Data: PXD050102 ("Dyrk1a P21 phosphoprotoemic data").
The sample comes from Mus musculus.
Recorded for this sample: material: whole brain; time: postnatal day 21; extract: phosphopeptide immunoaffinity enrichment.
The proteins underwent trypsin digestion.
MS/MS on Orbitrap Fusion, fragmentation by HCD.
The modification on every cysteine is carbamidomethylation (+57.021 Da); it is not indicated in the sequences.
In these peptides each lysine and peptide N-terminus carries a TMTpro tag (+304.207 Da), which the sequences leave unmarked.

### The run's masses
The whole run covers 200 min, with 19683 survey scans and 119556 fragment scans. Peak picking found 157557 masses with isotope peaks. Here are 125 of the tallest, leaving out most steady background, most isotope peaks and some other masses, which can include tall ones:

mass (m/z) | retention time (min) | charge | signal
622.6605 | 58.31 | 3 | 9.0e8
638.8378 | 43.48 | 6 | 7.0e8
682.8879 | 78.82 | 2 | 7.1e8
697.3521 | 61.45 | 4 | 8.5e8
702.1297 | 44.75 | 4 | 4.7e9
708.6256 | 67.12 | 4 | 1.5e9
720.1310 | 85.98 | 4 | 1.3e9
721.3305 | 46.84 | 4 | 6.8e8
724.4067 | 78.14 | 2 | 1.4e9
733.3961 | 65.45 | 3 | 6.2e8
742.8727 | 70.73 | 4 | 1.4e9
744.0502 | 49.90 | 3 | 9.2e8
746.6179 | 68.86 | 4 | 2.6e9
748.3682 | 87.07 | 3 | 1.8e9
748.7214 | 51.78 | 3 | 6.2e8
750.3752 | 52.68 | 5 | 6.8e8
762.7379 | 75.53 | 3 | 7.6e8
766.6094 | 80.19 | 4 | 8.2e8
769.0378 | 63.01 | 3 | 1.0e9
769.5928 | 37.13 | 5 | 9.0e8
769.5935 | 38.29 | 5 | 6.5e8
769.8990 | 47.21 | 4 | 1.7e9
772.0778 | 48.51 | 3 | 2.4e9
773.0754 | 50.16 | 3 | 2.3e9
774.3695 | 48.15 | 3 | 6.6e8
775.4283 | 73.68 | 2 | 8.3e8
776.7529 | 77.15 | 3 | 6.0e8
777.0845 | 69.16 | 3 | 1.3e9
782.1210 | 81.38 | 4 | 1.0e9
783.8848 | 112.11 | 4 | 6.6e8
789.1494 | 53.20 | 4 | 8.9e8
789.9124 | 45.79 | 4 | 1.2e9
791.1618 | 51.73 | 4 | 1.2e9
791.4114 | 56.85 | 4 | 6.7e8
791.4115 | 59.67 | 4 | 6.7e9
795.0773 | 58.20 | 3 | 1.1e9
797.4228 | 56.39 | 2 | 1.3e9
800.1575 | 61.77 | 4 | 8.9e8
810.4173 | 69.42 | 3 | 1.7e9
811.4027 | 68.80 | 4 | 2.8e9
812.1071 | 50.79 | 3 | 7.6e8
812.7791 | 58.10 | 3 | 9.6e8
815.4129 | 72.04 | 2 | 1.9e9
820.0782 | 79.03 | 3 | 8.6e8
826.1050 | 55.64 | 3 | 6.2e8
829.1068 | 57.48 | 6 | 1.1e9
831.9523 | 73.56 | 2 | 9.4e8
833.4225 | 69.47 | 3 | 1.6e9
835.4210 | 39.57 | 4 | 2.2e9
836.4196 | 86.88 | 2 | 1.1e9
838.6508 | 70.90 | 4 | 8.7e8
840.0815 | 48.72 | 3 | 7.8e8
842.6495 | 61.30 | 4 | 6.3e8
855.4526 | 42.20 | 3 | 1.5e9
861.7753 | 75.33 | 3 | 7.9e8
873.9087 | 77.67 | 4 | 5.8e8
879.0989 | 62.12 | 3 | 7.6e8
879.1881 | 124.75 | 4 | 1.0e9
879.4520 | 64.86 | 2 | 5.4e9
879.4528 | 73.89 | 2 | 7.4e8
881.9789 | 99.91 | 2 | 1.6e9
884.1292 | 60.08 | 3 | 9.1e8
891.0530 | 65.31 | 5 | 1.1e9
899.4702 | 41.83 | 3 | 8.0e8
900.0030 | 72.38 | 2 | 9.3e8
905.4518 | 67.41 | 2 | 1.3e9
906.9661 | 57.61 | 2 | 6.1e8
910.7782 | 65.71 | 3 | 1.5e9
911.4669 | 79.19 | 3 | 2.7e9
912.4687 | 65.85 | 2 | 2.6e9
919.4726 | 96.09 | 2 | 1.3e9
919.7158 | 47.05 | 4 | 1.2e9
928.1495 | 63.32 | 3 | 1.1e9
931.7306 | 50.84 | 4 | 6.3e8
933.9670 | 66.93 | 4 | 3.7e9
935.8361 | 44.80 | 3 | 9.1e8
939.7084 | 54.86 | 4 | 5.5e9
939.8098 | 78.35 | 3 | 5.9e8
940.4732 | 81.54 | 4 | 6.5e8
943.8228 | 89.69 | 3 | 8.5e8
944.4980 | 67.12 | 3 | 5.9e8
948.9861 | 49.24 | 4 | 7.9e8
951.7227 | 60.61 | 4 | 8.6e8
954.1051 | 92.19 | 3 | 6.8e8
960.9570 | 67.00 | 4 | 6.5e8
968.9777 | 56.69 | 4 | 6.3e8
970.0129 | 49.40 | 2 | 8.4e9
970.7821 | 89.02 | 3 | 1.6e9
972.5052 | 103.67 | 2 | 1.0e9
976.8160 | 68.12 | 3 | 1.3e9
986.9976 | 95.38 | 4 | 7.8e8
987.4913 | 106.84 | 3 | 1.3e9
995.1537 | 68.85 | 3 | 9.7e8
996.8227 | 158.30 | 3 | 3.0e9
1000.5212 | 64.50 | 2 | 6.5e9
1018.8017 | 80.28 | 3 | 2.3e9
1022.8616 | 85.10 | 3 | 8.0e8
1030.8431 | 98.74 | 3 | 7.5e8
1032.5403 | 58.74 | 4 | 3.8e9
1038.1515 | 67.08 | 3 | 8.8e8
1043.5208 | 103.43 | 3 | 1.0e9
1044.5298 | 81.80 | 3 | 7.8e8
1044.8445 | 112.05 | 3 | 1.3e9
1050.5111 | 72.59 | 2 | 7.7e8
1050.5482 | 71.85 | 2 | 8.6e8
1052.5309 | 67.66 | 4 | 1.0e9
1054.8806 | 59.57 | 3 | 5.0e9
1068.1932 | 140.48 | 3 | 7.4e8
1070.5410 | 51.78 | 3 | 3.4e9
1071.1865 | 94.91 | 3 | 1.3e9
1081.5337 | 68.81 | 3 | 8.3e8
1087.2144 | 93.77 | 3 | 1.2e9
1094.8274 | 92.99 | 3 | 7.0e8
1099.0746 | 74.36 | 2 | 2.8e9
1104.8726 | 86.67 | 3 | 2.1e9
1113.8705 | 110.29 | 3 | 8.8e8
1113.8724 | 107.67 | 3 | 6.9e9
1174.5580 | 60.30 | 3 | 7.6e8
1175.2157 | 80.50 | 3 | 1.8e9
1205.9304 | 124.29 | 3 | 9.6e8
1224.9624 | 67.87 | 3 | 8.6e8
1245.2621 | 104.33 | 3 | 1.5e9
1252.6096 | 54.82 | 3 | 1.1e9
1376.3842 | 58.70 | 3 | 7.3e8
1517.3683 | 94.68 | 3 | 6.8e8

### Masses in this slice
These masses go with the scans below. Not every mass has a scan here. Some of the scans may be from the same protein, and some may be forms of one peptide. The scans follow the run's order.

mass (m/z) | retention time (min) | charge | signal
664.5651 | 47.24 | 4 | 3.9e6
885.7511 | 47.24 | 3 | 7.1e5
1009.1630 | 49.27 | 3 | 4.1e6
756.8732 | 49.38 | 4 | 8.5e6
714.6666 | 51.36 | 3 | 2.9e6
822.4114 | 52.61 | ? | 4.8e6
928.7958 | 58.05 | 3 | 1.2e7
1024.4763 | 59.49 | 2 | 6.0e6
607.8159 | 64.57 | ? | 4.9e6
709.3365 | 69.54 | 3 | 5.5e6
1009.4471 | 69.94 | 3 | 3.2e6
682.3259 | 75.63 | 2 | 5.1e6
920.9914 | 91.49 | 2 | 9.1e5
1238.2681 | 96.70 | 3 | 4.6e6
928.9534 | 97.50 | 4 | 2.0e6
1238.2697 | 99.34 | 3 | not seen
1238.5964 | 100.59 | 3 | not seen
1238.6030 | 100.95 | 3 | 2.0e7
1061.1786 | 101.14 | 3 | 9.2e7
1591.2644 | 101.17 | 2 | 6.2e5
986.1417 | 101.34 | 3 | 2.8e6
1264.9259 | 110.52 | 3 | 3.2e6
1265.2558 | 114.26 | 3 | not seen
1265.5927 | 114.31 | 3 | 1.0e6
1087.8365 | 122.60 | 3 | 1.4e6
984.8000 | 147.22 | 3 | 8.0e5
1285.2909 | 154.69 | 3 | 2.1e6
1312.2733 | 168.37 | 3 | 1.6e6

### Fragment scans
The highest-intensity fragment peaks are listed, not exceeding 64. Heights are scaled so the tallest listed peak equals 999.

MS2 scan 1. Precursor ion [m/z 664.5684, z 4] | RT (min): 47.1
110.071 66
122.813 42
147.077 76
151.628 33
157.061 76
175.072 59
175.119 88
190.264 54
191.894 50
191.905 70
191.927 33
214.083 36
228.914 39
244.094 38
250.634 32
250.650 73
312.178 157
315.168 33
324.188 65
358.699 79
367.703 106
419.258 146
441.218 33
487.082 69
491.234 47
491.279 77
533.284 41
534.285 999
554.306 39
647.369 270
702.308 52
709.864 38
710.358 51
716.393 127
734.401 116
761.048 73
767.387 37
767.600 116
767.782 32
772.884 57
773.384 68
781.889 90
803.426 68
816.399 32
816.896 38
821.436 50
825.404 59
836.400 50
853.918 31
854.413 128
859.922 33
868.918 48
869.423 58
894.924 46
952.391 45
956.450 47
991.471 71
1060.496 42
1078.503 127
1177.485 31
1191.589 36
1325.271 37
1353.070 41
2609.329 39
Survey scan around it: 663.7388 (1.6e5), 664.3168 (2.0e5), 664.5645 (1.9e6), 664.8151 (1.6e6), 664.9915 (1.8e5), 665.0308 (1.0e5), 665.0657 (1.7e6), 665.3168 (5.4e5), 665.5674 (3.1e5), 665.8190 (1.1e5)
Matched peaks: 175.12 = y1; 312.18 = y2; 441.22 = y3; 554.31 = y4; 952.39 = y8; 702.31 = y12(2+); 419.26 = b1; 534.29 = b2; 647.37 = b3; 734.40 = b4; 821.44 = b5; 710.36 = y6-H3PO4; 854.41 = y8-H3PO4; 991.47 = y9-H3PO4; 1078.50 = y10-H3PO4; 1191.59 = y11-H3PO4; 709.86 = y13-H3PO4(2+); 781.89 = y15-H3PO4(2+); 825.40 = y16-H3PO4(2+); 868.92 = y17-H3PO4(2+); 716.39 = b4-H2O; 803.43 = b5-H2O; 147.08 = internal SS-CO; 157.06 = internal SS-H2O; 175.07 = internal SS; 315.17 = internal SLN; 110.07 = imm(H); 869.42 = y17-H3PO4(2+) isotope
Possible identities:
1) NDLSSSSGSLNLSHGSS(ph)SLEHR [0.50]
2) NDLSSSSGSLNLSHGSSS(ph)LEHR [0.45]
3) NDLSSSSGSLNLSHGS(ph)SSLEHR [0.05]

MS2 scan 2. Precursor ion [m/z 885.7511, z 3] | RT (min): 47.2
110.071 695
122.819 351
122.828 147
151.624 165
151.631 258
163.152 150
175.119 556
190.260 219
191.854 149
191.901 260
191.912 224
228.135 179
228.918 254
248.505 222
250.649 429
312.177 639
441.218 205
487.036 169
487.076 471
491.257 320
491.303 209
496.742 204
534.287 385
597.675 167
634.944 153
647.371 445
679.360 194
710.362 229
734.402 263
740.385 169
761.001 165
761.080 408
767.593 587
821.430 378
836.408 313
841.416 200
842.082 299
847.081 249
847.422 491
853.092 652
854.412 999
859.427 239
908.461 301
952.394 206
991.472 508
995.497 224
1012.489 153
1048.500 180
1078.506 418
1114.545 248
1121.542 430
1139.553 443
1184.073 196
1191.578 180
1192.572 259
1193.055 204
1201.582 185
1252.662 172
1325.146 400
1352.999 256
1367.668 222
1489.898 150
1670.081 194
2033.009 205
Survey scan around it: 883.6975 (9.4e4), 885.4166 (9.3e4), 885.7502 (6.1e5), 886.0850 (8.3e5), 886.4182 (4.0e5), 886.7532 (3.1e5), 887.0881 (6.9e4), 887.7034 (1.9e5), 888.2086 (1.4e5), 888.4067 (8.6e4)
Matched peaks: 175.12 = y1; 312.18 = y2; 441.22 = y3; 952.39 = y8; 534.29 = b2; 647.37 = b3; 734.40 = b4; 821.43 = b5; 908.46 = b6; 995.50 = b7; 1139.55 = b9; 710.36 = y6-H3PO4; 854.41 = y8-H3PO4; 991.47 = y9-H3PO4; 1078.51 = y10-H3PO4; 1191.58 = y11-H3PO4; 1012.49 = y20-H3PO4(2+); 1121.54 = b9-H2O; 853.09 = precursor-H3PO4(3+); 228.14 = internal LN; 110.07 = imm(H); 1192.57 = y11-H3PO4 isotope
Possible identities:
1) NDLSSSSGSLNLSHGSSS(ph)LEHR [0.50]
2) NDLSSSSGSLNLSHGSS(ph)SLEHR [0.40]
3) NDLSSSSGSLNLSHGS(ph)SSLEHR [0.05]

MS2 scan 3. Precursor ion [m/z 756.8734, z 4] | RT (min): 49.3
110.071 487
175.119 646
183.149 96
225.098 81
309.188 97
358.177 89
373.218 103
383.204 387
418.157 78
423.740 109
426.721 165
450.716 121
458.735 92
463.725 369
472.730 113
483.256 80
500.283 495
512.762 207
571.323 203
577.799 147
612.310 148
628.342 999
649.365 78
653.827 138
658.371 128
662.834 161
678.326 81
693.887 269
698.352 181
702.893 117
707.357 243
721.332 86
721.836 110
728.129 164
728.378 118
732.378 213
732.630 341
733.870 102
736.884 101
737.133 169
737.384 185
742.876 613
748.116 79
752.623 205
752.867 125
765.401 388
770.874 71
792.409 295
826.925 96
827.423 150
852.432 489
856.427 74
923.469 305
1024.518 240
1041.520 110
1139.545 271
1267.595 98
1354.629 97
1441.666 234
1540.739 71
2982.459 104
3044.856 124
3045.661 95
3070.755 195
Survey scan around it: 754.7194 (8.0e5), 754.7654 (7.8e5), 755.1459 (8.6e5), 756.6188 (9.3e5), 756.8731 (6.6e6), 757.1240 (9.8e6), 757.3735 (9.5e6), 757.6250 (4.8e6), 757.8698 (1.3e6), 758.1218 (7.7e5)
Matched peaks: 175.12 = y1; 500.28 = y4; 571.32 = y5; 628.34 = y6; 765.40 = y7; 383.20 = y7(2+); 852.43 = y8; 426.72 = y8(2+); 923.47 = y9; 1024.52 = y10; 512.76 = y10(2+); 1139.55 = y11; 1267.60 = y12; 1354.63 = y13; 1441.67 = y14; 721.33 = y14(2+); 1540.74 = y15; 770.87 = y15(2+); 358.18 = b3(2+); 472.73 = b5(2+); 577.80 = b7(2+); 707.36 = b10(2+); 742.88 = b11(2+); 792.41 = b12(2+); 483.26 = y4-NH3; 309.19 = b3-H3PO4(2+); 373.22 = b4-H3PO4(2+); 423.74 = b5-H3PO4(2+); 463.73 = b5-H2O(2+); 612.31 = b8-H2O(2+); 662.83 = b9-H2O(2+); 658.37 = b10-H3PO4(2+); 698.35 = b10-H2O(2+); 693.89 = b11-H3PO4(2+); 733.87 = b11-H2O(2+); 826.93 = b13-H2O(2+); 732.38 = precursor-H3PO4(4+); 752.62 = precursor-NH3(4+); 225.10 = internal SH; 418.16 = internal SSQD; 110.07 = imm(H); 721.84 = y14(2+) isotope; 732.63 = precursor-H3PO4(4+) isotope; 752.87 = precursor-NH3(4+) isotope; 827.42 = b13-H2O(2+) isotope
Possible identities:
1) S(ph)RSQTPLSTAAVSSQDTASHGAPLDR [0.70]
2) SRS(ph)QTPLSTAAVSSQDTASHGAPLDR [0.30]

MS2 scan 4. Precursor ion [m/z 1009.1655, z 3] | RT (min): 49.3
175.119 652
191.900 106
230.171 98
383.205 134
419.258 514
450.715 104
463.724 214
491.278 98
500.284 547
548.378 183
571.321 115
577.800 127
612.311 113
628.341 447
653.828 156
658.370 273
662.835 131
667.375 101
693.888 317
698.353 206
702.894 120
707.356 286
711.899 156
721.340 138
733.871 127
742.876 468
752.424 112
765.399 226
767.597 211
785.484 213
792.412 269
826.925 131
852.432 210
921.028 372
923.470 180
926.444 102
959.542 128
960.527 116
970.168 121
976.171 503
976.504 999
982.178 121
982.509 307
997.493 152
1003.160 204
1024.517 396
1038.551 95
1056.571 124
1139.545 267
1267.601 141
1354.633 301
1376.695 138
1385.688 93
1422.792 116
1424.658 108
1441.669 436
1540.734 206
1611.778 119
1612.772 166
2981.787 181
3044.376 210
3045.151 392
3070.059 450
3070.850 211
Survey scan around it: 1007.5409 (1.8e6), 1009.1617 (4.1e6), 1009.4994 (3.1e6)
Matched peaks: 175.12 = y1; 500.28 = y4; 571.32 = y5; 628.34 = y6; 765.40 = y7; 383.21 = y7(2+); 852.43 = y8; 923.47 = y9; 1024.52 = y10; 1139.55 = y11; 1267.60 = y12; 1354.63 = y13; 1441.67 = y14; 721.34 = y14(2+); 1540.73 = y15; 1611.78 = y16; 577.80 = b7(2+); 707.36 = b10(2+); 742.88 = b11(2+); 792.41 = b12(2+); 926.44 = b5-H2O; 463.72 = b5-H2O(2+); 612.31 = b8-H2O(2+); 662.84 = b9-H2O(2+); 658.37 = b10-H3PO4(2+); 698.35 = b10-H2O(2+); 693.89 = b11-H3PO4(2+); 733.87 = b11-H2O(2+); 826.93 = b13-H2O(2+); 1376.70 = b25-H3PO4(2+); 976.17 = precursor-H3PO4(3+); 1003.16 = precursor-NH3(3+); 976.50 = precursor-H3PO4(3+) isotope; 1612.77 = y16 isotope
Possible identities:
1) S(ph)RSQTPLSTAAVSSQDTASHGAPLDR as its M+1 isotope [0.50]
2) SRS(ph)QTPLSTAAVSSQDTASHGAPLDR as its M+1 isotope [0.25]
3) SRSQT(ph)PLSTAAVSSQDTASHGAPLDR as its M+1 isotope [0.20]

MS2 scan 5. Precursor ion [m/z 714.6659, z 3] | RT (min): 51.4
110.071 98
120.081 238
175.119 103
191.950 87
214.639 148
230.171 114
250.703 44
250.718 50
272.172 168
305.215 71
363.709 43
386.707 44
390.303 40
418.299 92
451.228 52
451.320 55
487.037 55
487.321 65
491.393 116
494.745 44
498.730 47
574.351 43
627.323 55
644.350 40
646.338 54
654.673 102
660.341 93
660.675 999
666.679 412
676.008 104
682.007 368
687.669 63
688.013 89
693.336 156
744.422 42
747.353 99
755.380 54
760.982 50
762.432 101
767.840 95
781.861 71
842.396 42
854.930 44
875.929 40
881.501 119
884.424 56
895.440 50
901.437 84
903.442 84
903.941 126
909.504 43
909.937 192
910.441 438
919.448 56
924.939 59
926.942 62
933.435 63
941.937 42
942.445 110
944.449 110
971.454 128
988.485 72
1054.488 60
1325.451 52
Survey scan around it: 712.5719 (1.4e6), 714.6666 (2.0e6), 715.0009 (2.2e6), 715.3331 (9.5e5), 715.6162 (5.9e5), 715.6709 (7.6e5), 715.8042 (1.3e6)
Matched peaks: 175.12 = y1; 272.17 = y2; 214.64 = y3(2+); 644.35 = y5; 386.71 = y6(2+); 451.23 = y7(2+); 988.49 = y8; 494.75 = y8(2+); 418.30 = b1; 627.32 = y5-NH3; 755.38 = y6-NH3; 884.42 = y7-NH3; 971.45 = y8-NH3; 487.32 = b2-H2O; 574.35 = b3-H2O; 762.43 = b5-H3PO4; 842.40 = b5-H2O; 909.50 = b6-H3PO4; 390.30 = a1; 682.01 = precursor-H3PO4(3+); 693.34 = precursor-CH4SO(3+); 120.08 = imm(F); 305.22 = cleaved tag
Possible identities:
1) LSSTS(ph)FM(ox)SEQSERPR [0.55]
2) LS(ph)STSFM(ox)SEQSERPR [0.30]
3) LSS(ph)TSFM(ox)SEQSERPR [0.10]

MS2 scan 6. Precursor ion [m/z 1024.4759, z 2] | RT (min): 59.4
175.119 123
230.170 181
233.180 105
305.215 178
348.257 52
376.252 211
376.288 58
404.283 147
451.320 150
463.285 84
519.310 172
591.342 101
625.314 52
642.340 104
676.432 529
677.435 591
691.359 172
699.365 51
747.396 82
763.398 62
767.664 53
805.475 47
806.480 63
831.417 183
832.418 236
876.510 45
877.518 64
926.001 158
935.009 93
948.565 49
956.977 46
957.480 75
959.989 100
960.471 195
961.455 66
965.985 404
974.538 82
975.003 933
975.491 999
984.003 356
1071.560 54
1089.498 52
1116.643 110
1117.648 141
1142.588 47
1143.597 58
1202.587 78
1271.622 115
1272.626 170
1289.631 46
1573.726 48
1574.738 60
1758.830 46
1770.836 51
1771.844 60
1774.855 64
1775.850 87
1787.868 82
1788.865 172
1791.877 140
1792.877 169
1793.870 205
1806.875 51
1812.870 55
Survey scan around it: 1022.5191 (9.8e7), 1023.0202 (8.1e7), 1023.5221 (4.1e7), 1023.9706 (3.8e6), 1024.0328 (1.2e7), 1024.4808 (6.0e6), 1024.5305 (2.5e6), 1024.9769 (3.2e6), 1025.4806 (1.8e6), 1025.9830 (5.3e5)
Matched peaks: 175.12 = y1; 642.34 = y5; 699.37 = y6; 960.47 = y9; 1089.50 = y10; 1202.59 = y11; 1289.63 = y12; 376.25 = b1; 463.29 = b2; 591.34 = b3; 625.31 = y5-NH3; 1271.62 = y12-H2O; 1573.73 = y15-H3PO4; 747.40 = b5-H3PO4; 1774.86 = b15-H3PO4; 348.26 = a1; 975.00 = precursor-H3PO4(2+); 305.22 = cleaved tag; 1272.63 = y12-H2O isotope; 1574.74 = y15-H3PO4 isotope; 1775.85 = b15-H3PO4 isotope
Possible identities:
1) ASQS(ph)SLESSSGPPCIR as its M+1 isotope [0.75]
2) ASQSS(ph)LESSSGPPCIR as its M+1 isotope [0.25]

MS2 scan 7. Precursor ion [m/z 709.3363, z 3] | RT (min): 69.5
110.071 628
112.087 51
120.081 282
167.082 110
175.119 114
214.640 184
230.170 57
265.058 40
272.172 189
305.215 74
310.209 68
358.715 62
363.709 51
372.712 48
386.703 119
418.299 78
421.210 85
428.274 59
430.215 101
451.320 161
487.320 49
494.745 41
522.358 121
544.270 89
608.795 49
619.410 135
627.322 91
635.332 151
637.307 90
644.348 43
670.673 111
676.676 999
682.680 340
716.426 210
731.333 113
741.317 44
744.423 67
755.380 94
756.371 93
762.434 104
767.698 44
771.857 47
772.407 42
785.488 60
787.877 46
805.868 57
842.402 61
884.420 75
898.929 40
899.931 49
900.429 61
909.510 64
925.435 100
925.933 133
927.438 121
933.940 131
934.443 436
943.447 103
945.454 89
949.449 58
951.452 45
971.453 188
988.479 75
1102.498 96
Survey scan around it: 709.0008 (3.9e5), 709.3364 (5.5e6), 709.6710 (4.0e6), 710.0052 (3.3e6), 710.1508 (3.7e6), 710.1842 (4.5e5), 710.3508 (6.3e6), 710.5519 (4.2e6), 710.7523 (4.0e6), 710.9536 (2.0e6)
Matched peaks: 175.12 = y1; 272.17 = y2; 428.27 = y3; 214.64 = y3(2+); 644.35 = y5; 772.41 = y6; 386.70 = y6(2+); 988.48 = y8; 494.75 = y8(2+); 418.30 = b1; 627.32 = y5-NH3; 755.38 = y6-NH3; 884.42 = y7-NH3; 971.45 = y8-NH3; 1102.50 = y9-NH3; 805.87 = y14-H3PO4(2+); 487.32 = b2-H2O; 762.43 = b5-H3PO4; 842.40 = b5-H2O; 676.68 = precursor-H3PO4(3+); 112.09 = imm(R-NH3); 120.08 = imm(F); 305.22 = cleaved tag
Possible identities:
1) LSSTS(ph)FMSEQSERPR [0.45]
2) LS(ph)STSFMSEQSERPR [0.40]
3) LSS(ph)TSFMSEQSERPR [0.10]

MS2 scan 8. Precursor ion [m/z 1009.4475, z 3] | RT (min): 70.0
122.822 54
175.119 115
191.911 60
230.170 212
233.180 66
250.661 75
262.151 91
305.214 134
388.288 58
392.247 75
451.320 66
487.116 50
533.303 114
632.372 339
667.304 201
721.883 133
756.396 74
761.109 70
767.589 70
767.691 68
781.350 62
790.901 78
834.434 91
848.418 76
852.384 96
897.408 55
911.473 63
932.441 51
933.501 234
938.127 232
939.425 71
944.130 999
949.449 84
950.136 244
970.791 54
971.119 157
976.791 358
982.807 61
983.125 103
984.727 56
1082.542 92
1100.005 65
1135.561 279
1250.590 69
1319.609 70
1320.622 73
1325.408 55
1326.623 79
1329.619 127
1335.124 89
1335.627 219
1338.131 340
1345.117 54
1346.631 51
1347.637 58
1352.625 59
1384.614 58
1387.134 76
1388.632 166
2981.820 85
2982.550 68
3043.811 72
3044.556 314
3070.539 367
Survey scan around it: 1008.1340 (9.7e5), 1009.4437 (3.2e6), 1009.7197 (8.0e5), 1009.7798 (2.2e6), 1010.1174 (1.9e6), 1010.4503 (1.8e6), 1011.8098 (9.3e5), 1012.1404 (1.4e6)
Matched peaks: 175.12 = y1; 262.15 = y2; 533.30 = y5; 632.37 = y6; 834.43 = y8; 933.50 = y9; 1135.56 = y11; 1250.59 = y12; 392.25 = b1; 667.30 = b3; 781.35 = b4; 852.38 = b5; 939.43 = b6; 721.88 = b8(2+); 1319.61 = y13-H3PO4; 756.40 = b9-H3PO4(2+); 897.41 = b11-H3PO4(2+); 976.79 = precursor-H3PO4(3+); 305.21 = cleaved tag; 1320.62 = y13-H3PO4 isotope
Possible identities:
1) SCDNASAKS(ph)S(ph)DSDVSDVSAISR [0.98]

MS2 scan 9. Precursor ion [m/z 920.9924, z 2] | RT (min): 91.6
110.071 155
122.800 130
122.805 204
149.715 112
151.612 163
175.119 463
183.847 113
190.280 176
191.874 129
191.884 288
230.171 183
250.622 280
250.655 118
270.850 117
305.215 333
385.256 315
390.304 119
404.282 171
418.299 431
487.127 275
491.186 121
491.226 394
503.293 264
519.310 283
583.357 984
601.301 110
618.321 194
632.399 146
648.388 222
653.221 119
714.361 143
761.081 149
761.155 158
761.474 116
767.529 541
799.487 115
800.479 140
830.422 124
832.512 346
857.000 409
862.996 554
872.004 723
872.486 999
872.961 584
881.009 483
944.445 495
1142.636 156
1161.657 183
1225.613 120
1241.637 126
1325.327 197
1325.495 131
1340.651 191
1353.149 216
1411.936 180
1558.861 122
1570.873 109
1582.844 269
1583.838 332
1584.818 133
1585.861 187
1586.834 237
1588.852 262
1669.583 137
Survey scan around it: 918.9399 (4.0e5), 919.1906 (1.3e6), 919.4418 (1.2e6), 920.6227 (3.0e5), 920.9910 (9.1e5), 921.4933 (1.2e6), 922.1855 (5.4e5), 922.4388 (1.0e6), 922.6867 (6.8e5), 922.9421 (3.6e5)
Matched peaks: 175.12 = y1; 385.26 = y3; 583.36 = y5; 418.30 = b1; 648.39 = b3; 761.47 = b4; 832.51 = b5; 390.30 = a1; 872.00 = precursor-H3PO4(2+); 305.22 = cleaved tag
Possible identities:
1) IETIAAS(ph)STPTPIR [0.45]
2) IETIAASST(ph)PTPIR [0.35]
3) IETIAASS(ph)TPTPIR [0.20]

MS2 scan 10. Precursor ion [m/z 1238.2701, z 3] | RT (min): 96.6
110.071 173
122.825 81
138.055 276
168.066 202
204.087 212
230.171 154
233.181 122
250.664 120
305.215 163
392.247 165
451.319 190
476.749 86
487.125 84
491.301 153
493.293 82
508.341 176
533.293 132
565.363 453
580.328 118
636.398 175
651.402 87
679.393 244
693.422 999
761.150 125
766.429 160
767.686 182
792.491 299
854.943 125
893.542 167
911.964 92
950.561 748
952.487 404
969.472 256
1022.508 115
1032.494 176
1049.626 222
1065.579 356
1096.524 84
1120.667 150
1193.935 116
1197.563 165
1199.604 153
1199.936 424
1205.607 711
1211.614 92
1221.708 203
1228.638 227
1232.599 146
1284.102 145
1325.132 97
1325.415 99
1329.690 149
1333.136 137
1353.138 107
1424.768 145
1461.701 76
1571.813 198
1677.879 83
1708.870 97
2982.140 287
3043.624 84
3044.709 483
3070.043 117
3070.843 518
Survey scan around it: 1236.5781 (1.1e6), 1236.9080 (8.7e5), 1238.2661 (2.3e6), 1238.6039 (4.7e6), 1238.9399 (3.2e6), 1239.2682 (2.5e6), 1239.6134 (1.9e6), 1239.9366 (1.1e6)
Matched peaks: 451.32 = y1; 508.34 = y2; 565.36 = y3; 636.40 = y4; 693.42 = y5; 792.49 = y6; 893.54 = y7; 950.56 = y8; 1049.63 = y9; 1120.67 = y10; 1221.71 = y11; 392.25 = b1; 493.29 = b2; 580.33 = b3; 679.39 = b4; 766.43 = b5; 952.49 = b7; 1065.58 = b8; 1228.64 = b9; 1329.69 = b10; 1571.81 = b12; 1708.87 = b13; 854.94 = b13(2+); 911.96 = b14(2+); 969.47 = b15(2+); 1677.88 = y16-H3PO4; 1022.51 = y19-H3PO4(2+); 1424.77 = b11-H2O; 1032.49 = b17-H3PO4(2+); 1096.52 = b18-H3PO4(2+); 1197.56 = b20-H3PO4(2+); 1333.14 = b23-H3PO4(2+); 1461.70 = b26-H3PO4(2+); 651.40 = a4; 1205.61 = precursor-H3PO4(3+); 1232.60 = precursor-NH3(3+); 110.07 = imm(H); 305.22 = cleaved tag
Possible identities:
1) STSVSGEIYTLEHNDGS(ph)QSDTAVGTVGAGGK [0.98]

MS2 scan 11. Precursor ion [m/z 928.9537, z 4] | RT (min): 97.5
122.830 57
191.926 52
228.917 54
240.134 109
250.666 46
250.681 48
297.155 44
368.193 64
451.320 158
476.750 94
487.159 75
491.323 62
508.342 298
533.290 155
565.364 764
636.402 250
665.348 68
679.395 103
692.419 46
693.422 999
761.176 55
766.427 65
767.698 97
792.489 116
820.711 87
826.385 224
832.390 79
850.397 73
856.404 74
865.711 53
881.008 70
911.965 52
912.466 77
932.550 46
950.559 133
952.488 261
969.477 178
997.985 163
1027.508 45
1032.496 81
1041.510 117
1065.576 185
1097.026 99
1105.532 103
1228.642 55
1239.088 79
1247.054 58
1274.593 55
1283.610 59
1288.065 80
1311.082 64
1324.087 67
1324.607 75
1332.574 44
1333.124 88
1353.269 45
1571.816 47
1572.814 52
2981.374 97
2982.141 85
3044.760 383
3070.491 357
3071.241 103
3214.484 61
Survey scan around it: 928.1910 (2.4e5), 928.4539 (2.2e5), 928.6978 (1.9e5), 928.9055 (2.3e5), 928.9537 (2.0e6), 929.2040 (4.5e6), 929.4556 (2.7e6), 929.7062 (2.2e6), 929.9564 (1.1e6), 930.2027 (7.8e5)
Same neutral mass as scan 10, in a different charge state. A modification may sit on another residue here, which would move the fragments between the two sites. Recurring here: scan 10's b15(2+), y1, y2, y3, y4, y5, y6 and y8.
Matched peaks: 451.32 = y1; 508.34 = y2; 565.36 = y3; 636.40 = y4; 693.42 = y5; 792.49 = y6; 950.56 = y8; 1324.61 = y23(2+); 679.40 = b4; 766.43 = b5; 952.49 = b7; 1065.58 = b8; 1228.64 = b9; 1571.82 = b12; 911.97 = b14(2+); 969.48 = b15(2+); 997.99 = b16(2+); 1041.51 = b17(2+); 1105.53 = b18(2+); 932.55 = y8-H2O; 1032.50 = b17-H2O(2+); 1097.03 = b18-NH3(2+); 1288.07 = b21-H2O(2+); 1283.61 = b22-H3PO4(2+); 1333.12 = b23-H3PO4(2+); 912.47 = b14(2+) isotope; 1572.81 = b12 isotope
Possible identities:
1) STSVSGEIYTLEHNDGSQS(ph)DTAVGTVGAGGK [0.55]
2) STSVSGEIYTLEHNDGSQSDT(ph)AVGTVGAGGK [0.30]
3) STSVSGEIYTLEHNDGS(ph)QSDTAVGTVGAGGK [0.10]

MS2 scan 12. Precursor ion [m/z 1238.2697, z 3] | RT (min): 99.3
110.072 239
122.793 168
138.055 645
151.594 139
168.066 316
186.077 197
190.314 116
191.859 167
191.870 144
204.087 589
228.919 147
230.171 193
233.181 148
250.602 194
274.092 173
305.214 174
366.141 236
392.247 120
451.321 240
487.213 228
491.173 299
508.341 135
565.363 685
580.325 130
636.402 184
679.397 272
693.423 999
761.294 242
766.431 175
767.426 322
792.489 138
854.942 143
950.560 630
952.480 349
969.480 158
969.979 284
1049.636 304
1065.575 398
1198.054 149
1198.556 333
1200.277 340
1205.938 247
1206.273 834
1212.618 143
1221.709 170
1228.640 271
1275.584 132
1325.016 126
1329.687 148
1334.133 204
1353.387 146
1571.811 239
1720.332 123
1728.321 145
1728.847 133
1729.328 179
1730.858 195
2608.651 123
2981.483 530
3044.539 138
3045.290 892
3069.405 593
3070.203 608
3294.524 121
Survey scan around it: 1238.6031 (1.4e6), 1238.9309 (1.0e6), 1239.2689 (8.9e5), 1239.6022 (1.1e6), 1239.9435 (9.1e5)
Matched peaks: 451.32 = y1; 508.34 = y2; 565.36 = y3; 636.40 = y4; 693.42 = y5; 792.49 = y6; 950.56 = y8; 1049.64 = y9; 1221.71 = y11; 392.25 = b1; 580.33 = b3; 679.40 = b4; 766.43 = b5; 952.48 = b7; 1065.58 = b8; 1228.64 = b9; 1329.69 = b10; 1571.81 = b12; 854.94 = b13(2+); 969.48 = b15(2+); 110.07 = imm(H); 305.21 = cleaved tag; 969.98 = b15(2+) isotope
Possible identities:
1) STSVSGEIYTLEHNDGS(ph)QSDTAVGTVGAGGK [0.50]
2) STSVSGEIYTLEHNDGSQS(ph)DTAVGTVGAGGK [0.45]

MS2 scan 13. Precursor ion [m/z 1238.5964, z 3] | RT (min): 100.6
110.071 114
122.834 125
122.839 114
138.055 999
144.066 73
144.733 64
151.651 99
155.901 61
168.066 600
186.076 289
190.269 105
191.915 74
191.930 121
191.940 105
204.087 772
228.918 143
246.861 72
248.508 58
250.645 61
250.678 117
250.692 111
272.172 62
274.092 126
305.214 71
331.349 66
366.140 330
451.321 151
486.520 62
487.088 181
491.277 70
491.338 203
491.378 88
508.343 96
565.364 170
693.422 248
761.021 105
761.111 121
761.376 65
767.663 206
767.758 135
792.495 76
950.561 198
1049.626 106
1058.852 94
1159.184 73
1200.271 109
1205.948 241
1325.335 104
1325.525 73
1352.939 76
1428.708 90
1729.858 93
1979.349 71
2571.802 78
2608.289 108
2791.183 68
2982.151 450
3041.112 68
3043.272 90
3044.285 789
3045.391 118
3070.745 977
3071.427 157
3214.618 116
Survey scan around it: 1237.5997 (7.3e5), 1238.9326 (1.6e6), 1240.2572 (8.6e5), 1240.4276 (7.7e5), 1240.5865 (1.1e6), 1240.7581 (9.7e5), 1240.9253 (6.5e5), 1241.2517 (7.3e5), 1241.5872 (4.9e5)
Matched peaks: 451.32 = y1; 508.34 = y2; 565.36 = y3; 693.42 = y5; 792.50 = y6; 950.56 = y8; 1049.63 = y9; 110.07 = imm(H); 305.21 = cleaved tag
Possible identities:
1) STSVS(ph)GEIYTLEHNDGSQSDTAVGTVGAGGK as its M+1 isotope [0.15]
2) STS(ph)VSGEIYTLEHNDGSQSDTAVGTVGAGGK as its M+1 isotope [0.10]
3) S(ph)TSVSGEIYTLEHNDGSQSDTAVGTVGAGGK as its M+1 isotope [0.10]
4) ST(ph)SVSGEIYTLEHNDGSQSDTAVGTVGAGGK as its M+1 isotope [0.05]

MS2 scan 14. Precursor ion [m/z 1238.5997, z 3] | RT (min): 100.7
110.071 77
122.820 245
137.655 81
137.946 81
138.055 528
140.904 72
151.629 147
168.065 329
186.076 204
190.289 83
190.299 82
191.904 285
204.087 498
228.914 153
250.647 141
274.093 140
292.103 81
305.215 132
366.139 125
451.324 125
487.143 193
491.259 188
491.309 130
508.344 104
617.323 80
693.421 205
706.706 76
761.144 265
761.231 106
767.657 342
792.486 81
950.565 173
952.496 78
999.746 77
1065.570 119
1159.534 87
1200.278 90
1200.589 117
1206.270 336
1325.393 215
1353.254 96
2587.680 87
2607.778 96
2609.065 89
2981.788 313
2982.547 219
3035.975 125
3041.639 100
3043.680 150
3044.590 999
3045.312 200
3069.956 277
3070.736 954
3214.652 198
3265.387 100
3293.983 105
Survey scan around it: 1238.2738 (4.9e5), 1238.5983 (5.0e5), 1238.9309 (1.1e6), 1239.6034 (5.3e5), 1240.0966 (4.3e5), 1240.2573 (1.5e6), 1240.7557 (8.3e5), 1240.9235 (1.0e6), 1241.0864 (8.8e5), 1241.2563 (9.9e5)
Matched peaks: 451.32 = y1; 508.34 = y2; 693.42 = y5; 792.49 = y6; 950.57 = y8; 952.50 = b7; 1065.57 = b8; 491.31 = y2-NH3; 110.07 = imm(H); 305.22 = cleaved tag
Possible identities:
1) STSVSGEIY(ph)TLEHNDGSQSDTAVGTVGAGGK as its M+1 isotope [0.15]
2) STSVSGEIYTLEHNDGS(ph)QSDTAVGTVGAGGK as its M+1 isotope [0.10]
3) STSVSGEIYT(ph)LEHNDGSQSDTAVGTVGAGGK as its M+1 isotope [0.10]
4) STSVSGEIYTLEHNDGSQS(ph)DTAVGTVGAGGK as its M+1 isotope [0.10]

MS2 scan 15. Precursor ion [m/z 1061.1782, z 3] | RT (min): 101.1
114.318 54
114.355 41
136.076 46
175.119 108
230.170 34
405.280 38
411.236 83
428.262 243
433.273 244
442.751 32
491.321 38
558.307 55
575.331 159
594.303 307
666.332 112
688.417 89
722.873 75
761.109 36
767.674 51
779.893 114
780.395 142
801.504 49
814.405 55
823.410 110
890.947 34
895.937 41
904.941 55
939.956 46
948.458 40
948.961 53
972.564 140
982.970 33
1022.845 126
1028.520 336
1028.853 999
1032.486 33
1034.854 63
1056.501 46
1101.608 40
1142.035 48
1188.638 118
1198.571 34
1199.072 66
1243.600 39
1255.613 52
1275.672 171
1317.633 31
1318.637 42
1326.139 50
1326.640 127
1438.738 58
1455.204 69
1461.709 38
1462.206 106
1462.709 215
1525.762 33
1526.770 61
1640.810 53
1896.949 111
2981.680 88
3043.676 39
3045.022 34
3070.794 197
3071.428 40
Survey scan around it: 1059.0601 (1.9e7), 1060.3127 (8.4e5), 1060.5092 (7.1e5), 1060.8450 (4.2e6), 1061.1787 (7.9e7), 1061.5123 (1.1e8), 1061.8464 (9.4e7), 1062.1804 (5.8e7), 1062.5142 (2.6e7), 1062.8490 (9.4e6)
Matched peaks: 175.12 = y1; 428.26 = y4; 575.33 = y5; 688.42 = y6; 801.50 = y7; 972.56 = y9; 1101.61 = y10; 1188.64 = y11; 1275.67 = y12; 1438.74 = y13; 1525.76 = y14; 1896.95 = y18; 433.27 = b1; 411.24 = y4-NH3; 558.31 = y5-NH3; 1326.14 = y25-H3PO4(2+); 442.75 = b5-H3PO4(2+); 594.30 = b8-H3PO4(2+); 666.33 = b10-H3PO4(2+); 722.87 = b11-H3PO4(2+); 779.89 = b12-H3PO4(2+); 823.41 = b13-H3PO4(2+); 904.94 = b14-H3PO4(2+); 948.46 = b15-H3PO4(2+); 1056.50 = b17-H3PO4(2+); 1142.04 = b19-H3PO4(2+); 1198.57 = b20-H3PO4(2+); 405.28 = a1; 1028.52 = precursor-H3PO4(3+); 136.08 = imm(Y); 780.40 = b12-H3PO4(2+) isotope; 948.96 = b15-H3PO4(2+) isotope; 1028.85 = precursor-H3PO4(3+) isotope; 1199.07 = b20-H3PO4(2+) isotope; 1326.64 = y25-H3PO4(2+) isotope
Possible identities:
1) QPS(ph)RESTDGSINSYSSEGNLIFPGVR [0.80]
2) QPSRES(ph)TDGSINSYSSEGNLIFPGVR [0.15]
3) QPSREST(ph)DGSINSYSSEGNLIFPGVR [0.05]

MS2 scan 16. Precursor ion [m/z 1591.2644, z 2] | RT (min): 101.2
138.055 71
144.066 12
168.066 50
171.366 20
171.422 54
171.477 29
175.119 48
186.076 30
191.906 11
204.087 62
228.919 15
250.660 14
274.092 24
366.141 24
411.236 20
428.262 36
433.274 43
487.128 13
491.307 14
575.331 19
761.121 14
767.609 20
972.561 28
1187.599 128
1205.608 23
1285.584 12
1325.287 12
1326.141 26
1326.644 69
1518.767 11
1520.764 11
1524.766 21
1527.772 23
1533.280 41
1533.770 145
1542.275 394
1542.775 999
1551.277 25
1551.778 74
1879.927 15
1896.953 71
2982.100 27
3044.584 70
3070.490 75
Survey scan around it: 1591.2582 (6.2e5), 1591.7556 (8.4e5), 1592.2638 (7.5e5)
Matched peaks: 175.12 = y1; 428.26 = y4; 575.33 = y5; 972.56 = y9; 1896.95 = y18; 433.27 = b1; 1285.58 = b8; 411.24 = y4-NH3; 1879.93 = y18-NH3; 1326.14 = y25-H3PO4(2+); 1187.60 = b8-H3PO4; 1542.28 = precursor-H3PO4(2+); 1326.64 = y25-H3PO4(2+) isotope; 1542.78 = precursor-H3PO4(2+) isotope
Possible identities:
1) QPS(ph)RESTDGSINSYSSEGNLIFPGVR [0.30]
2) QPSRES(ph)TDGSINSYSSEGNLIFPGVR [0.25]

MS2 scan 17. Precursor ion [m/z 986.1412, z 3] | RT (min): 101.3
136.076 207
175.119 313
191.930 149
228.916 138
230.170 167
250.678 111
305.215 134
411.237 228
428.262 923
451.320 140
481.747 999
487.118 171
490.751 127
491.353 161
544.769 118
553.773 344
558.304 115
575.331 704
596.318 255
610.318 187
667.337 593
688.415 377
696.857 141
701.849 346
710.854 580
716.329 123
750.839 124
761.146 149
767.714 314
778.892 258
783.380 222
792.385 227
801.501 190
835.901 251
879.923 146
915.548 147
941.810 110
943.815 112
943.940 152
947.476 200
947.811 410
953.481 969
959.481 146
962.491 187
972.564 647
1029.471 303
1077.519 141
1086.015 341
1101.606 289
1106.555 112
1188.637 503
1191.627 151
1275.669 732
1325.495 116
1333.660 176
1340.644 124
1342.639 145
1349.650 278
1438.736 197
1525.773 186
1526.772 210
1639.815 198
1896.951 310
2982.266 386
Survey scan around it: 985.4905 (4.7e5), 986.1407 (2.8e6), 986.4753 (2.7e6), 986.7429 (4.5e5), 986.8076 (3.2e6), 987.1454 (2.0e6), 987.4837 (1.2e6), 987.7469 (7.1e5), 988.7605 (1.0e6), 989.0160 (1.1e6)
Matched peaks: 175.12 = y1; 428.26 = y4; 575.33 = y5; 688.42 = y6; 801.50 = y7; 915.55 = y8; 972.56 = y9; 1101.61 = y10; 1188.64 = y11; 1275.67 = y12; 1438.74 = y13; 1525.77 = y14; 1639.82 = y15; 1896.95 = y18; 716.33 = b10(2+); 411.24 = y4-NH3; 558.30 = y5-NH3; 962.49 = b6-H3PO4; 481.75 = b6-H3PO4(2+); 1106.56 = b8-H3PO4; 553.77 = b8-H3PO4(2+); 610.32 = b9-H3PO4(2+); 1333.66 = b10-H3PO4; 667.34 = b10-H3PO4(2+); 710.85 = b11-H3PO4(2+); 750.84 = b11-H2O(2+); 792.39 = b12-H3PO4(2+); 835.90 = b13-H3PO4(2+); 943.94 = b15-H3PO4(2+); 1029.47 = b17-H3PO4(2+); 1086.02 = b18-H3PO4(2+); 953.48 = precursor-H3PO4(3+); 136.08 = imm(Y); 305.22 = cleaved tag; 1526.77 = y14 isotope
Possible identities:
1) S(ph)RESTDGSINSYSSEGNLIFPGVR [0.75]
2) SRES(ph)TDGSINSYSSEGNLIFPGVR [0.10]
3) SREST(ph)DGSINSYSSEGNLIFPGVR [0.10]

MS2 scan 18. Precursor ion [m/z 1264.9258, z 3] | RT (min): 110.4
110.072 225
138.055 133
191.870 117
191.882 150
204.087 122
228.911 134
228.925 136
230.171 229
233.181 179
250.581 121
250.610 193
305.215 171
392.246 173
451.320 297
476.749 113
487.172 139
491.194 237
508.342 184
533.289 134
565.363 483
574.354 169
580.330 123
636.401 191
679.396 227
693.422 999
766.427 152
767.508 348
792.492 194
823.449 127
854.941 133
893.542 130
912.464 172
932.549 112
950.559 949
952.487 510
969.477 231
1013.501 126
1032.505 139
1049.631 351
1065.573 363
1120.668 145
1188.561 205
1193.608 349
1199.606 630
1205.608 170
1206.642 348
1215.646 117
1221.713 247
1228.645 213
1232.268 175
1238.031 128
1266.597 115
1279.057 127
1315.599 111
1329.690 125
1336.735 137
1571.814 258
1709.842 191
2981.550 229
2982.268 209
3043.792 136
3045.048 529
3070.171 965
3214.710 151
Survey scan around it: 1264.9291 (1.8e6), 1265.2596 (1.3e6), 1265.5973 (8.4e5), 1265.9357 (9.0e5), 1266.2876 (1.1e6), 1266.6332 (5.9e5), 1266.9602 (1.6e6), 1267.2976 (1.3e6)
Relative to scan 10, this peptide measures about 79.97 Da heavier. Recurring here: that scan's y4, y5, y6, y7, y8, y9, y10 and y11.
Matched peaks: 451.32 = y1; 508.34 = y2; 565.36 = y3; 636.40 = y4; 693.42 = y5; 792.49 = y6; 893.54 = y7; 950.56 = y8; 1049.63 = y9; 1120.67 = y10; 1221.71 = y11; 1336.74 = y12; 392.25 = b1; 580.33 = b3; 679.40 = b4; 766.43 = b5; 823.45 = b6; 952.49 = b7; 1065.57 = b8; 1228.65 = b9; 1329.69 = b10; 1571.81 = b12; 854.94 = b13(2+); 969.48 = b15(2+); 932.55 = y8-H2O; 1315.60 = y23-H3PO4(2+); 1032.51 = b17-H3PO4(2+); 1232.27 = precursor-H3PO4(3+); 110.07 = imm(H); 305.22 = cleaved tag
Possible identities:
1) STSVSGEIYTLEHNDGS(ph)QS(ph)DTAVGTVGAGGK [0.98]

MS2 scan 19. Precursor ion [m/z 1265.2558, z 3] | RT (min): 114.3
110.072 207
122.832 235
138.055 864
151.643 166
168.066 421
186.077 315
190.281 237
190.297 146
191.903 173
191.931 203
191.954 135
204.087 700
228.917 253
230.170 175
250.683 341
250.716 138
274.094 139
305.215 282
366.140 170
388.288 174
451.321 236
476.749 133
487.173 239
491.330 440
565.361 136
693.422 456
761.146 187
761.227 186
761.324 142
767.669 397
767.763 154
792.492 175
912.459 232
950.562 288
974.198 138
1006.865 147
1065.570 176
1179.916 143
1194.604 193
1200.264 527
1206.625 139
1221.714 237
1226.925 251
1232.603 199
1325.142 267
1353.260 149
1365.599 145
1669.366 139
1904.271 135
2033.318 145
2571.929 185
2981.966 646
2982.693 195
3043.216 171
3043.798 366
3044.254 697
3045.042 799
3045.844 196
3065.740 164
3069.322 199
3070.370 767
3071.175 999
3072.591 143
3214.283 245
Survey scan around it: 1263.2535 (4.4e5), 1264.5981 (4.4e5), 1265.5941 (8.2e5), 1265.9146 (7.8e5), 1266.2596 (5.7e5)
Matched peaks: nothing assigned
Possible identities: not identified

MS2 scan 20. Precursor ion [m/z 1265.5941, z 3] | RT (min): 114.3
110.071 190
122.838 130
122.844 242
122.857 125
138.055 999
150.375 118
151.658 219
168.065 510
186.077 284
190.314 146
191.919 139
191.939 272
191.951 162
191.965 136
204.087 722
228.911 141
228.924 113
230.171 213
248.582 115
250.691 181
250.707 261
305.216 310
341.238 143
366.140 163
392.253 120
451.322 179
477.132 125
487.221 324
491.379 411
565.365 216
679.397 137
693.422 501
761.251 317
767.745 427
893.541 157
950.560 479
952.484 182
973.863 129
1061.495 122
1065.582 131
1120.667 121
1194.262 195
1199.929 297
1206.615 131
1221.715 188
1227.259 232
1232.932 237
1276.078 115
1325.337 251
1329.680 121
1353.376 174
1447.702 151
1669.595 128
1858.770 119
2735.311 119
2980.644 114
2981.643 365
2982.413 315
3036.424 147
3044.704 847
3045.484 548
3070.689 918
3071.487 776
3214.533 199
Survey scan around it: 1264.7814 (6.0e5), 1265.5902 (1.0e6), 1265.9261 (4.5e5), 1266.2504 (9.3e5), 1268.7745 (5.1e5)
Matched peaks: 451.32 = y1; 565.37 = y3; 693.42 = y5; 893.54 = y7; 950.56 = y8; 1120.67 = y10; 1221.72 = y11; 679.40 = b4; 952.48 = b7; 1065.58 = b8; 1329.68 = b10; 110.07 = imm(H); 305.22 = cleaved tag
Possible identities:
1) STSVSGEIYTLEHNDGS(ph)QS(ph)DTAVGTVGAGGK as its M+2 isotope [0.50]
2) STSVSGEIYT(ph)LEHNDGS(ph)QSDTAVGTVGAGGK as its M+2 isotope [0.05]
3) STSVSGEIYTLEHN(deam)DGS(ph)QS(ph)DTAVGTVGAGGK as its M+1 isotope [0.05]
4) STSVSGEIYT(ph)LEHNDGSQS(ph)DTAVGTVGAGGK as its M+2 isotope [0.05]

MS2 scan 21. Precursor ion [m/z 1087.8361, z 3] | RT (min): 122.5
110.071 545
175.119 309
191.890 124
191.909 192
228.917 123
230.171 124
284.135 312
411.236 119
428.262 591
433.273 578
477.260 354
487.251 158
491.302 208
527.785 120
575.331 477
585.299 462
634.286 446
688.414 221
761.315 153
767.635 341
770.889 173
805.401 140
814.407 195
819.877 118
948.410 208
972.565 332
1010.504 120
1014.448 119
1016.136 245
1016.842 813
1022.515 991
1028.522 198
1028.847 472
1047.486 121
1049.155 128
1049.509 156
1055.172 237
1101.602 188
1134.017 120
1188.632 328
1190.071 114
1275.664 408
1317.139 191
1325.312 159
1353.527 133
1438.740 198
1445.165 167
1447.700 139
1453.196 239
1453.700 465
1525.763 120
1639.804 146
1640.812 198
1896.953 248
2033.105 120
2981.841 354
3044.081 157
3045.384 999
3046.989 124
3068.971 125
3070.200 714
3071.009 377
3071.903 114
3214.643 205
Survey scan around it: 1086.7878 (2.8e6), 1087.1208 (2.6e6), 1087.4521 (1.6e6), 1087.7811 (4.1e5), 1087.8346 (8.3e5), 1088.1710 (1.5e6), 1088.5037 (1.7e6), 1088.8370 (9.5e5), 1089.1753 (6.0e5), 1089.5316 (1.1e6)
Matched peaks: 175.12 = y1; 428.26 = y4; 575.33 = y5; 688.41 = y6; 972.57 = y9; 1101.60 = y10; 1188.63 = y11; 1275.66 = y12; 1438.74 = y13; 1525.76 = y14; 1639.80 = y15; 1896.95 = y18; 433.27 = b1; 411.24 = y4-NH3; 634.29 = b8-H3PO4(2+); 819.88 = b12-H3PO4(2+); 1055.17 = precursor-H3PO4(3+); 1640.81 = y15 isotope
Possible identities:
1) QPS(ph)RES(ph)TDGSINSYSSEGNLIFPGVR [0.55]
2) QPS(ph)REST(ph)DGSINSYSSEGNLIFPGVR [0.25]
3) QPSRES(ph)T(ph)DGSINSYSSEGNLIFPGVR [0.20]

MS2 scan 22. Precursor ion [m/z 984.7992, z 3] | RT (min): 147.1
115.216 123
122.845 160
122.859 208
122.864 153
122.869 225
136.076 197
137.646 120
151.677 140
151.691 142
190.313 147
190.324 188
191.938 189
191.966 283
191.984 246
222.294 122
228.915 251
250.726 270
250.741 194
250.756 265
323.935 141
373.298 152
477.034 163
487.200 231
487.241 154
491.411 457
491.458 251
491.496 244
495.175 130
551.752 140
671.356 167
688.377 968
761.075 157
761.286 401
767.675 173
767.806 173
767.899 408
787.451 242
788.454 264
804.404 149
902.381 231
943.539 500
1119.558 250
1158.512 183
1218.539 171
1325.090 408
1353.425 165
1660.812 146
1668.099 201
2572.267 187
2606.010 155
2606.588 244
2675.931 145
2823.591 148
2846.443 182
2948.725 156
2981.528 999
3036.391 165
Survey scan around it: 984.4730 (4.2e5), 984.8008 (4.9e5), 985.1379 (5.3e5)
Matched peaks: 688.38 = y6; 787.45 = y7; 943.54 = y9; 902.38 = b5; 671.36 = y6-NH3; 804.40 = b5-H3PO4; 1119.56 = b8-H3PO4; 495.18 = internal SDYE; 136.08 = imm(Y); 788.45 = y7 isotope
Possible identities:
1) IS(ph)DSDISDYEVDDGIGVVPPVGYR as its M+1 isotope [0.30]
2) ISDS(ph)DISDYEVDDGIGVVPPVGYR as its M+1 isotope [0.25]

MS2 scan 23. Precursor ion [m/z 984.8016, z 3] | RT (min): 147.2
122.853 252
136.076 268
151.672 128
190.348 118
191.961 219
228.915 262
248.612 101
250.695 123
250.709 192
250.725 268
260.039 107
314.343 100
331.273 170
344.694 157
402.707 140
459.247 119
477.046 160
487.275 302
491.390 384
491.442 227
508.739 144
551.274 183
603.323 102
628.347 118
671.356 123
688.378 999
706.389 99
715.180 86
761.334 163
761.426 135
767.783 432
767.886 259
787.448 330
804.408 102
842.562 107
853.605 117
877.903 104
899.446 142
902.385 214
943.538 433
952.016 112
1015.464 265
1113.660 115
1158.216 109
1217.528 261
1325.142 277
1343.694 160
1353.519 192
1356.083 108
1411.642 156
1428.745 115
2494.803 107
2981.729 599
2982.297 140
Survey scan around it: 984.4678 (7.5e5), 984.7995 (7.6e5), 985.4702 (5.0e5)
Matched peaks: 688.38 = y6; 344.69 = y6(2+); 787.45 = y7; 943.54 = y9; 1343.69 = y13; 902.39 = b5; 1015.46 = b6; 1217.53 = b8; 671.36 = y6-NH3; 804.41 = b5-H3PO4; 136.08 = imm(Y)
Possible identities:
1) IS(ph)DSDISDYEVDDGIGVVPPVGYR as its M+1 isotope [0.45]
2) ISDS(ph)DISDYEVDDGIGVVPPVGYR as its M+1 isotope [0.45]

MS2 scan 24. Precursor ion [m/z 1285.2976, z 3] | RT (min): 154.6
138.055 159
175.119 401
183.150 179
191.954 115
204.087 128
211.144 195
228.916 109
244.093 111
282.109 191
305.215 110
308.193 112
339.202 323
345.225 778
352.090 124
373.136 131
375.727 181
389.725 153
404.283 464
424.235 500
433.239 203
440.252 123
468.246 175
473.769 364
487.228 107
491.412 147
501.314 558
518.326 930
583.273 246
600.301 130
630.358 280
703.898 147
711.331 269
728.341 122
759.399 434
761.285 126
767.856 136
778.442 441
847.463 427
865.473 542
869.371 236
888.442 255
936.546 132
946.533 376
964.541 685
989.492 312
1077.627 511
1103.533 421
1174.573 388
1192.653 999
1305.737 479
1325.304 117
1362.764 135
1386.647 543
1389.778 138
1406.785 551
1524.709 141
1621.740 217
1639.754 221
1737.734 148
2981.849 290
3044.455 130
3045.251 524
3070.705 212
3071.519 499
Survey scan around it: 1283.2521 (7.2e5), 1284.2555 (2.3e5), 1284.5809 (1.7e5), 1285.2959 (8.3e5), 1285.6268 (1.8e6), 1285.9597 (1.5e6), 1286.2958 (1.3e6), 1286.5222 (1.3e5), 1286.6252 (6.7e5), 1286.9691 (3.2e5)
Matched peaks: 175.12 = y1; 345.23 = y3; 501.31 = y5; 630.36 = y6; 759.40 = y7; 888.44 = y8; 989.49 = y9; 1103.53 = y10; 1174.57 = y11; 1386.65 = y13; 1737.73 = y16; 869.37 = y16(2+); 404.28 = b1; 518.33 = b2; 778.44 = b4; 865.47 = b5; 964.54 = b6; 1077.63 = b7; 1192.65 = b8; 1305.74 = b9; 1406.79 = b10; 728.34 = y14-H3PO4(2+); 1639.75 = y16-H3PO4; 847.46 = b5-H2O; 946.53 = b6-H2O; 936.55 = a6; 183.15 = internal PL-CO; 211.14 = internal PL; 244.09 = internal DQ; 339.20 = internal PLQ; 352.09 = internal PSS(ph); 373.14 = internal QED; 440.25 = internal TPLQ; 468.25 = internal PLQE; 583.27 = internal PLQED; 711.33 = internal PLQEDQ; 305.22 = cleaved tag
Possible identities:
1) VNPYSVIDITPLQEDQPSS(ph)PDANTEEEGVGLR [0.85]

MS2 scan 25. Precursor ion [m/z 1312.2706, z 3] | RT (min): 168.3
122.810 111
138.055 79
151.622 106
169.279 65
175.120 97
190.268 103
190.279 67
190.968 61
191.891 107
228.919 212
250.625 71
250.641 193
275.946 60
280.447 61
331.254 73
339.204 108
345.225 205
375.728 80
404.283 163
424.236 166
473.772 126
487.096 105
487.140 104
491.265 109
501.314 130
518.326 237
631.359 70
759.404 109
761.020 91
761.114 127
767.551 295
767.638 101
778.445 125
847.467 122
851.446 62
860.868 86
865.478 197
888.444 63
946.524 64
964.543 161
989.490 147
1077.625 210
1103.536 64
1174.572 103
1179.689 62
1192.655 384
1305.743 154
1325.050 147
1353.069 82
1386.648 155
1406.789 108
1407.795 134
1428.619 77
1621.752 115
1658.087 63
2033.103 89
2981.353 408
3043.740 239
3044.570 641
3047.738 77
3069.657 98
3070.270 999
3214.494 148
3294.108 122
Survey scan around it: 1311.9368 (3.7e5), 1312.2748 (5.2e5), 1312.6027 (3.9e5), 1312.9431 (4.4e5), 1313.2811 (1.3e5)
Matched peaks: 175.12 = y1; 345.23 = y3; 501.31 = y5; 759.40 = y7; 888.44 = y8; 989.49 = y9; 1103.54 = y10; 1174.57 = y11; 1386.65 = y13; 404.28 = b1; 518.33 = b2; 778.45 = b4; 865.48 = b5; 964.54 = b6; 1077.63 = b7; 1192.66 = b8; 1305.74 = b9; 1406.79 = b10; 847.47 = b5-H2O; 946.52 = b6-H2O; 339.20 = internal PLQ; 1407.80 = b10 isotope
Possible identities:
1) VNPYSVIDITPLQEDQPS(ph)S(ph)PDANTEEEGVGLR as its M+1 isotope [0.80]
2) VNPYSVIDITPLQ(deam)EDQPS(ph)S(ph)PDANTEEEGVGLR [0.05]
3) VNPYSVIDITPLQEDQ(deam)PS(ph)S(ph)PDANTEEEGVGLR [0.05]

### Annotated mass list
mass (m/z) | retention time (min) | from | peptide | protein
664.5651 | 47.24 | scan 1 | NDLSSSSGSLNLSHGSS(ph)SLEHR (site uncertain) | Arhgef10
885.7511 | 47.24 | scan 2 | NDLSSSSGSLNLSHGSSS(ph)LEHR (site uncertain) | Arhgef10
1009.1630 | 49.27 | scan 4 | S(ph)RSQTPLSTAAVSSQDTASHGAPLDR as its M+1 isotope (site uncertain) | Rims1
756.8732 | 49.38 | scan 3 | S(ph)RSQTPLSTAAVSSQDTASHGAPLDR (site uncertain) | Rims1
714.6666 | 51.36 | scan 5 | LSSTS(ph)FM(ox)SEQSERPR (site uncertain) | Rims1
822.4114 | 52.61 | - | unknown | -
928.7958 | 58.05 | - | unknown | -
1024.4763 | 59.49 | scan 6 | ASQS(ph)SLESSSGPPCIR as its M+1 isotope (site uncertain) | Rims1
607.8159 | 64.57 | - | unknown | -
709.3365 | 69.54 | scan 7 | LSSTS(ph)FMSEQSERPR (site uncertain) | Rims1
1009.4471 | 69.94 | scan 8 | SCDNASAKS(ph)S(ph)DSDVSDVSAISR | Rims1
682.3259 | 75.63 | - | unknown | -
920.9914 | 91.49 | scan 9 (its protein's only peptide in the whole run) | IETIAAS(ph)STPTPIR (site uncertain) | Agap3 (rests on one peptide)
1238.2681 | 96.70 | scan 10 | STSVSGEIYTLEHNDGS(ph)QSDTAVGTVGAGGK | Rims1
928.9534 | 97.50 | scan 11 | STSVSGEIYTLEHNDGSQS(ph)DTAVGTVGAGGK (site uncertain) | Rims1
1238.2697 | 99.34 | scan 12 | STSVSGEIYTLEHNDGS(ph)QSDTAVGTVGAGGK (site uncertain) | Rims1
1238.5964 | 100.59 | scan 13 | STSVS(ph)GEIYTLEHNDGSQSDTAVGTVGAGGK as its M+1 isotope (only a guess) | Rims1, if the peptide is right
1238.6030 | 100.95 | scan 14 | STSVSGEIY(ph)TLEHNDGSQSDTAVGTVGAGGK as its M+1 isotope (only a guess) | Rims1, if the peptide is right
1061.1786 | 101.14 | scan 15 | QPS(ph)RESTDGSINSYSSEGNLIFPGVR (site uncertain) | Rims1
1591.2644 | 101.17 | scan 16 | QPS(ph)RESTDGSINSYSSEGNLIFPGVR (only a guess) | Rims1, if the peptide is right
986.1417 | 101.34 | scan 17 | S(ph)RESTDGSINSYSSEGNLIFPGVR (site uncertain) | Rims1
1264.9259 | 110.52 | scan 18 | STSVSGEIYTLEHNDGS(ph)QS(ph)DTAVGTVGAGGK | Rims1
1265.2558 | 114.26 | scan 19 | unknown | -
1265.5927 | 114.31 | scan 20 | STSVSGEIYTLEHNDGS(ph)QS(ph)DTAVGTVGAGGK as its M+2 isotope (only a guess) | Rims1, if the peptide is right
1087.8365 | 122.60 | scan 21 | QPS(ph)RES(ph)TDGSINSYSSEGNLIFPGVR (site uncertain) | Rims1
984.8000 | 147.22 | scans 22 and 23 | IS(ph)DSDISDYEVDDGIGVVPPVGYR as its M+1 isotope (site uncertain) | Rims1
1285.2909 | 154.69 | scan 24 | VNPYSVIDITPLQEDQPSS(ph)PDANTEEEGVGLR | Arhgef10
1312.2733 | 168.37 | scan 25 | VNPYSVIDITPLQEDQPS(ph)S(ph)PDANTEEEGVGLR as its M+1 isotope (uncertain) | Arhgef10

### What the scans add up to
- Scans 1, 2, 24 and 25: 2 peptides of Rho guanine nucleotide exchange factor 10 (Arhgef10, Q8C033). These scans cover residues 90-121 and 1254-1275 of its 1345 residues.
- Scans 3, 4, 5, 6, 7, 8, 10, 11, 12, 15, 17, 18, 21 and 23: 8 peptides of Regulating synaptic membrane exocytosis protein 1 (Rims1, Q99NE5). These scans cover residues 239-264, 739-762, 1102-1123, 1130-1144, 1169-1199, 1255-1280 and 1447-1462 of its 1463 residues. Scans 13, 14, 16, 20 and 22 may belong here too.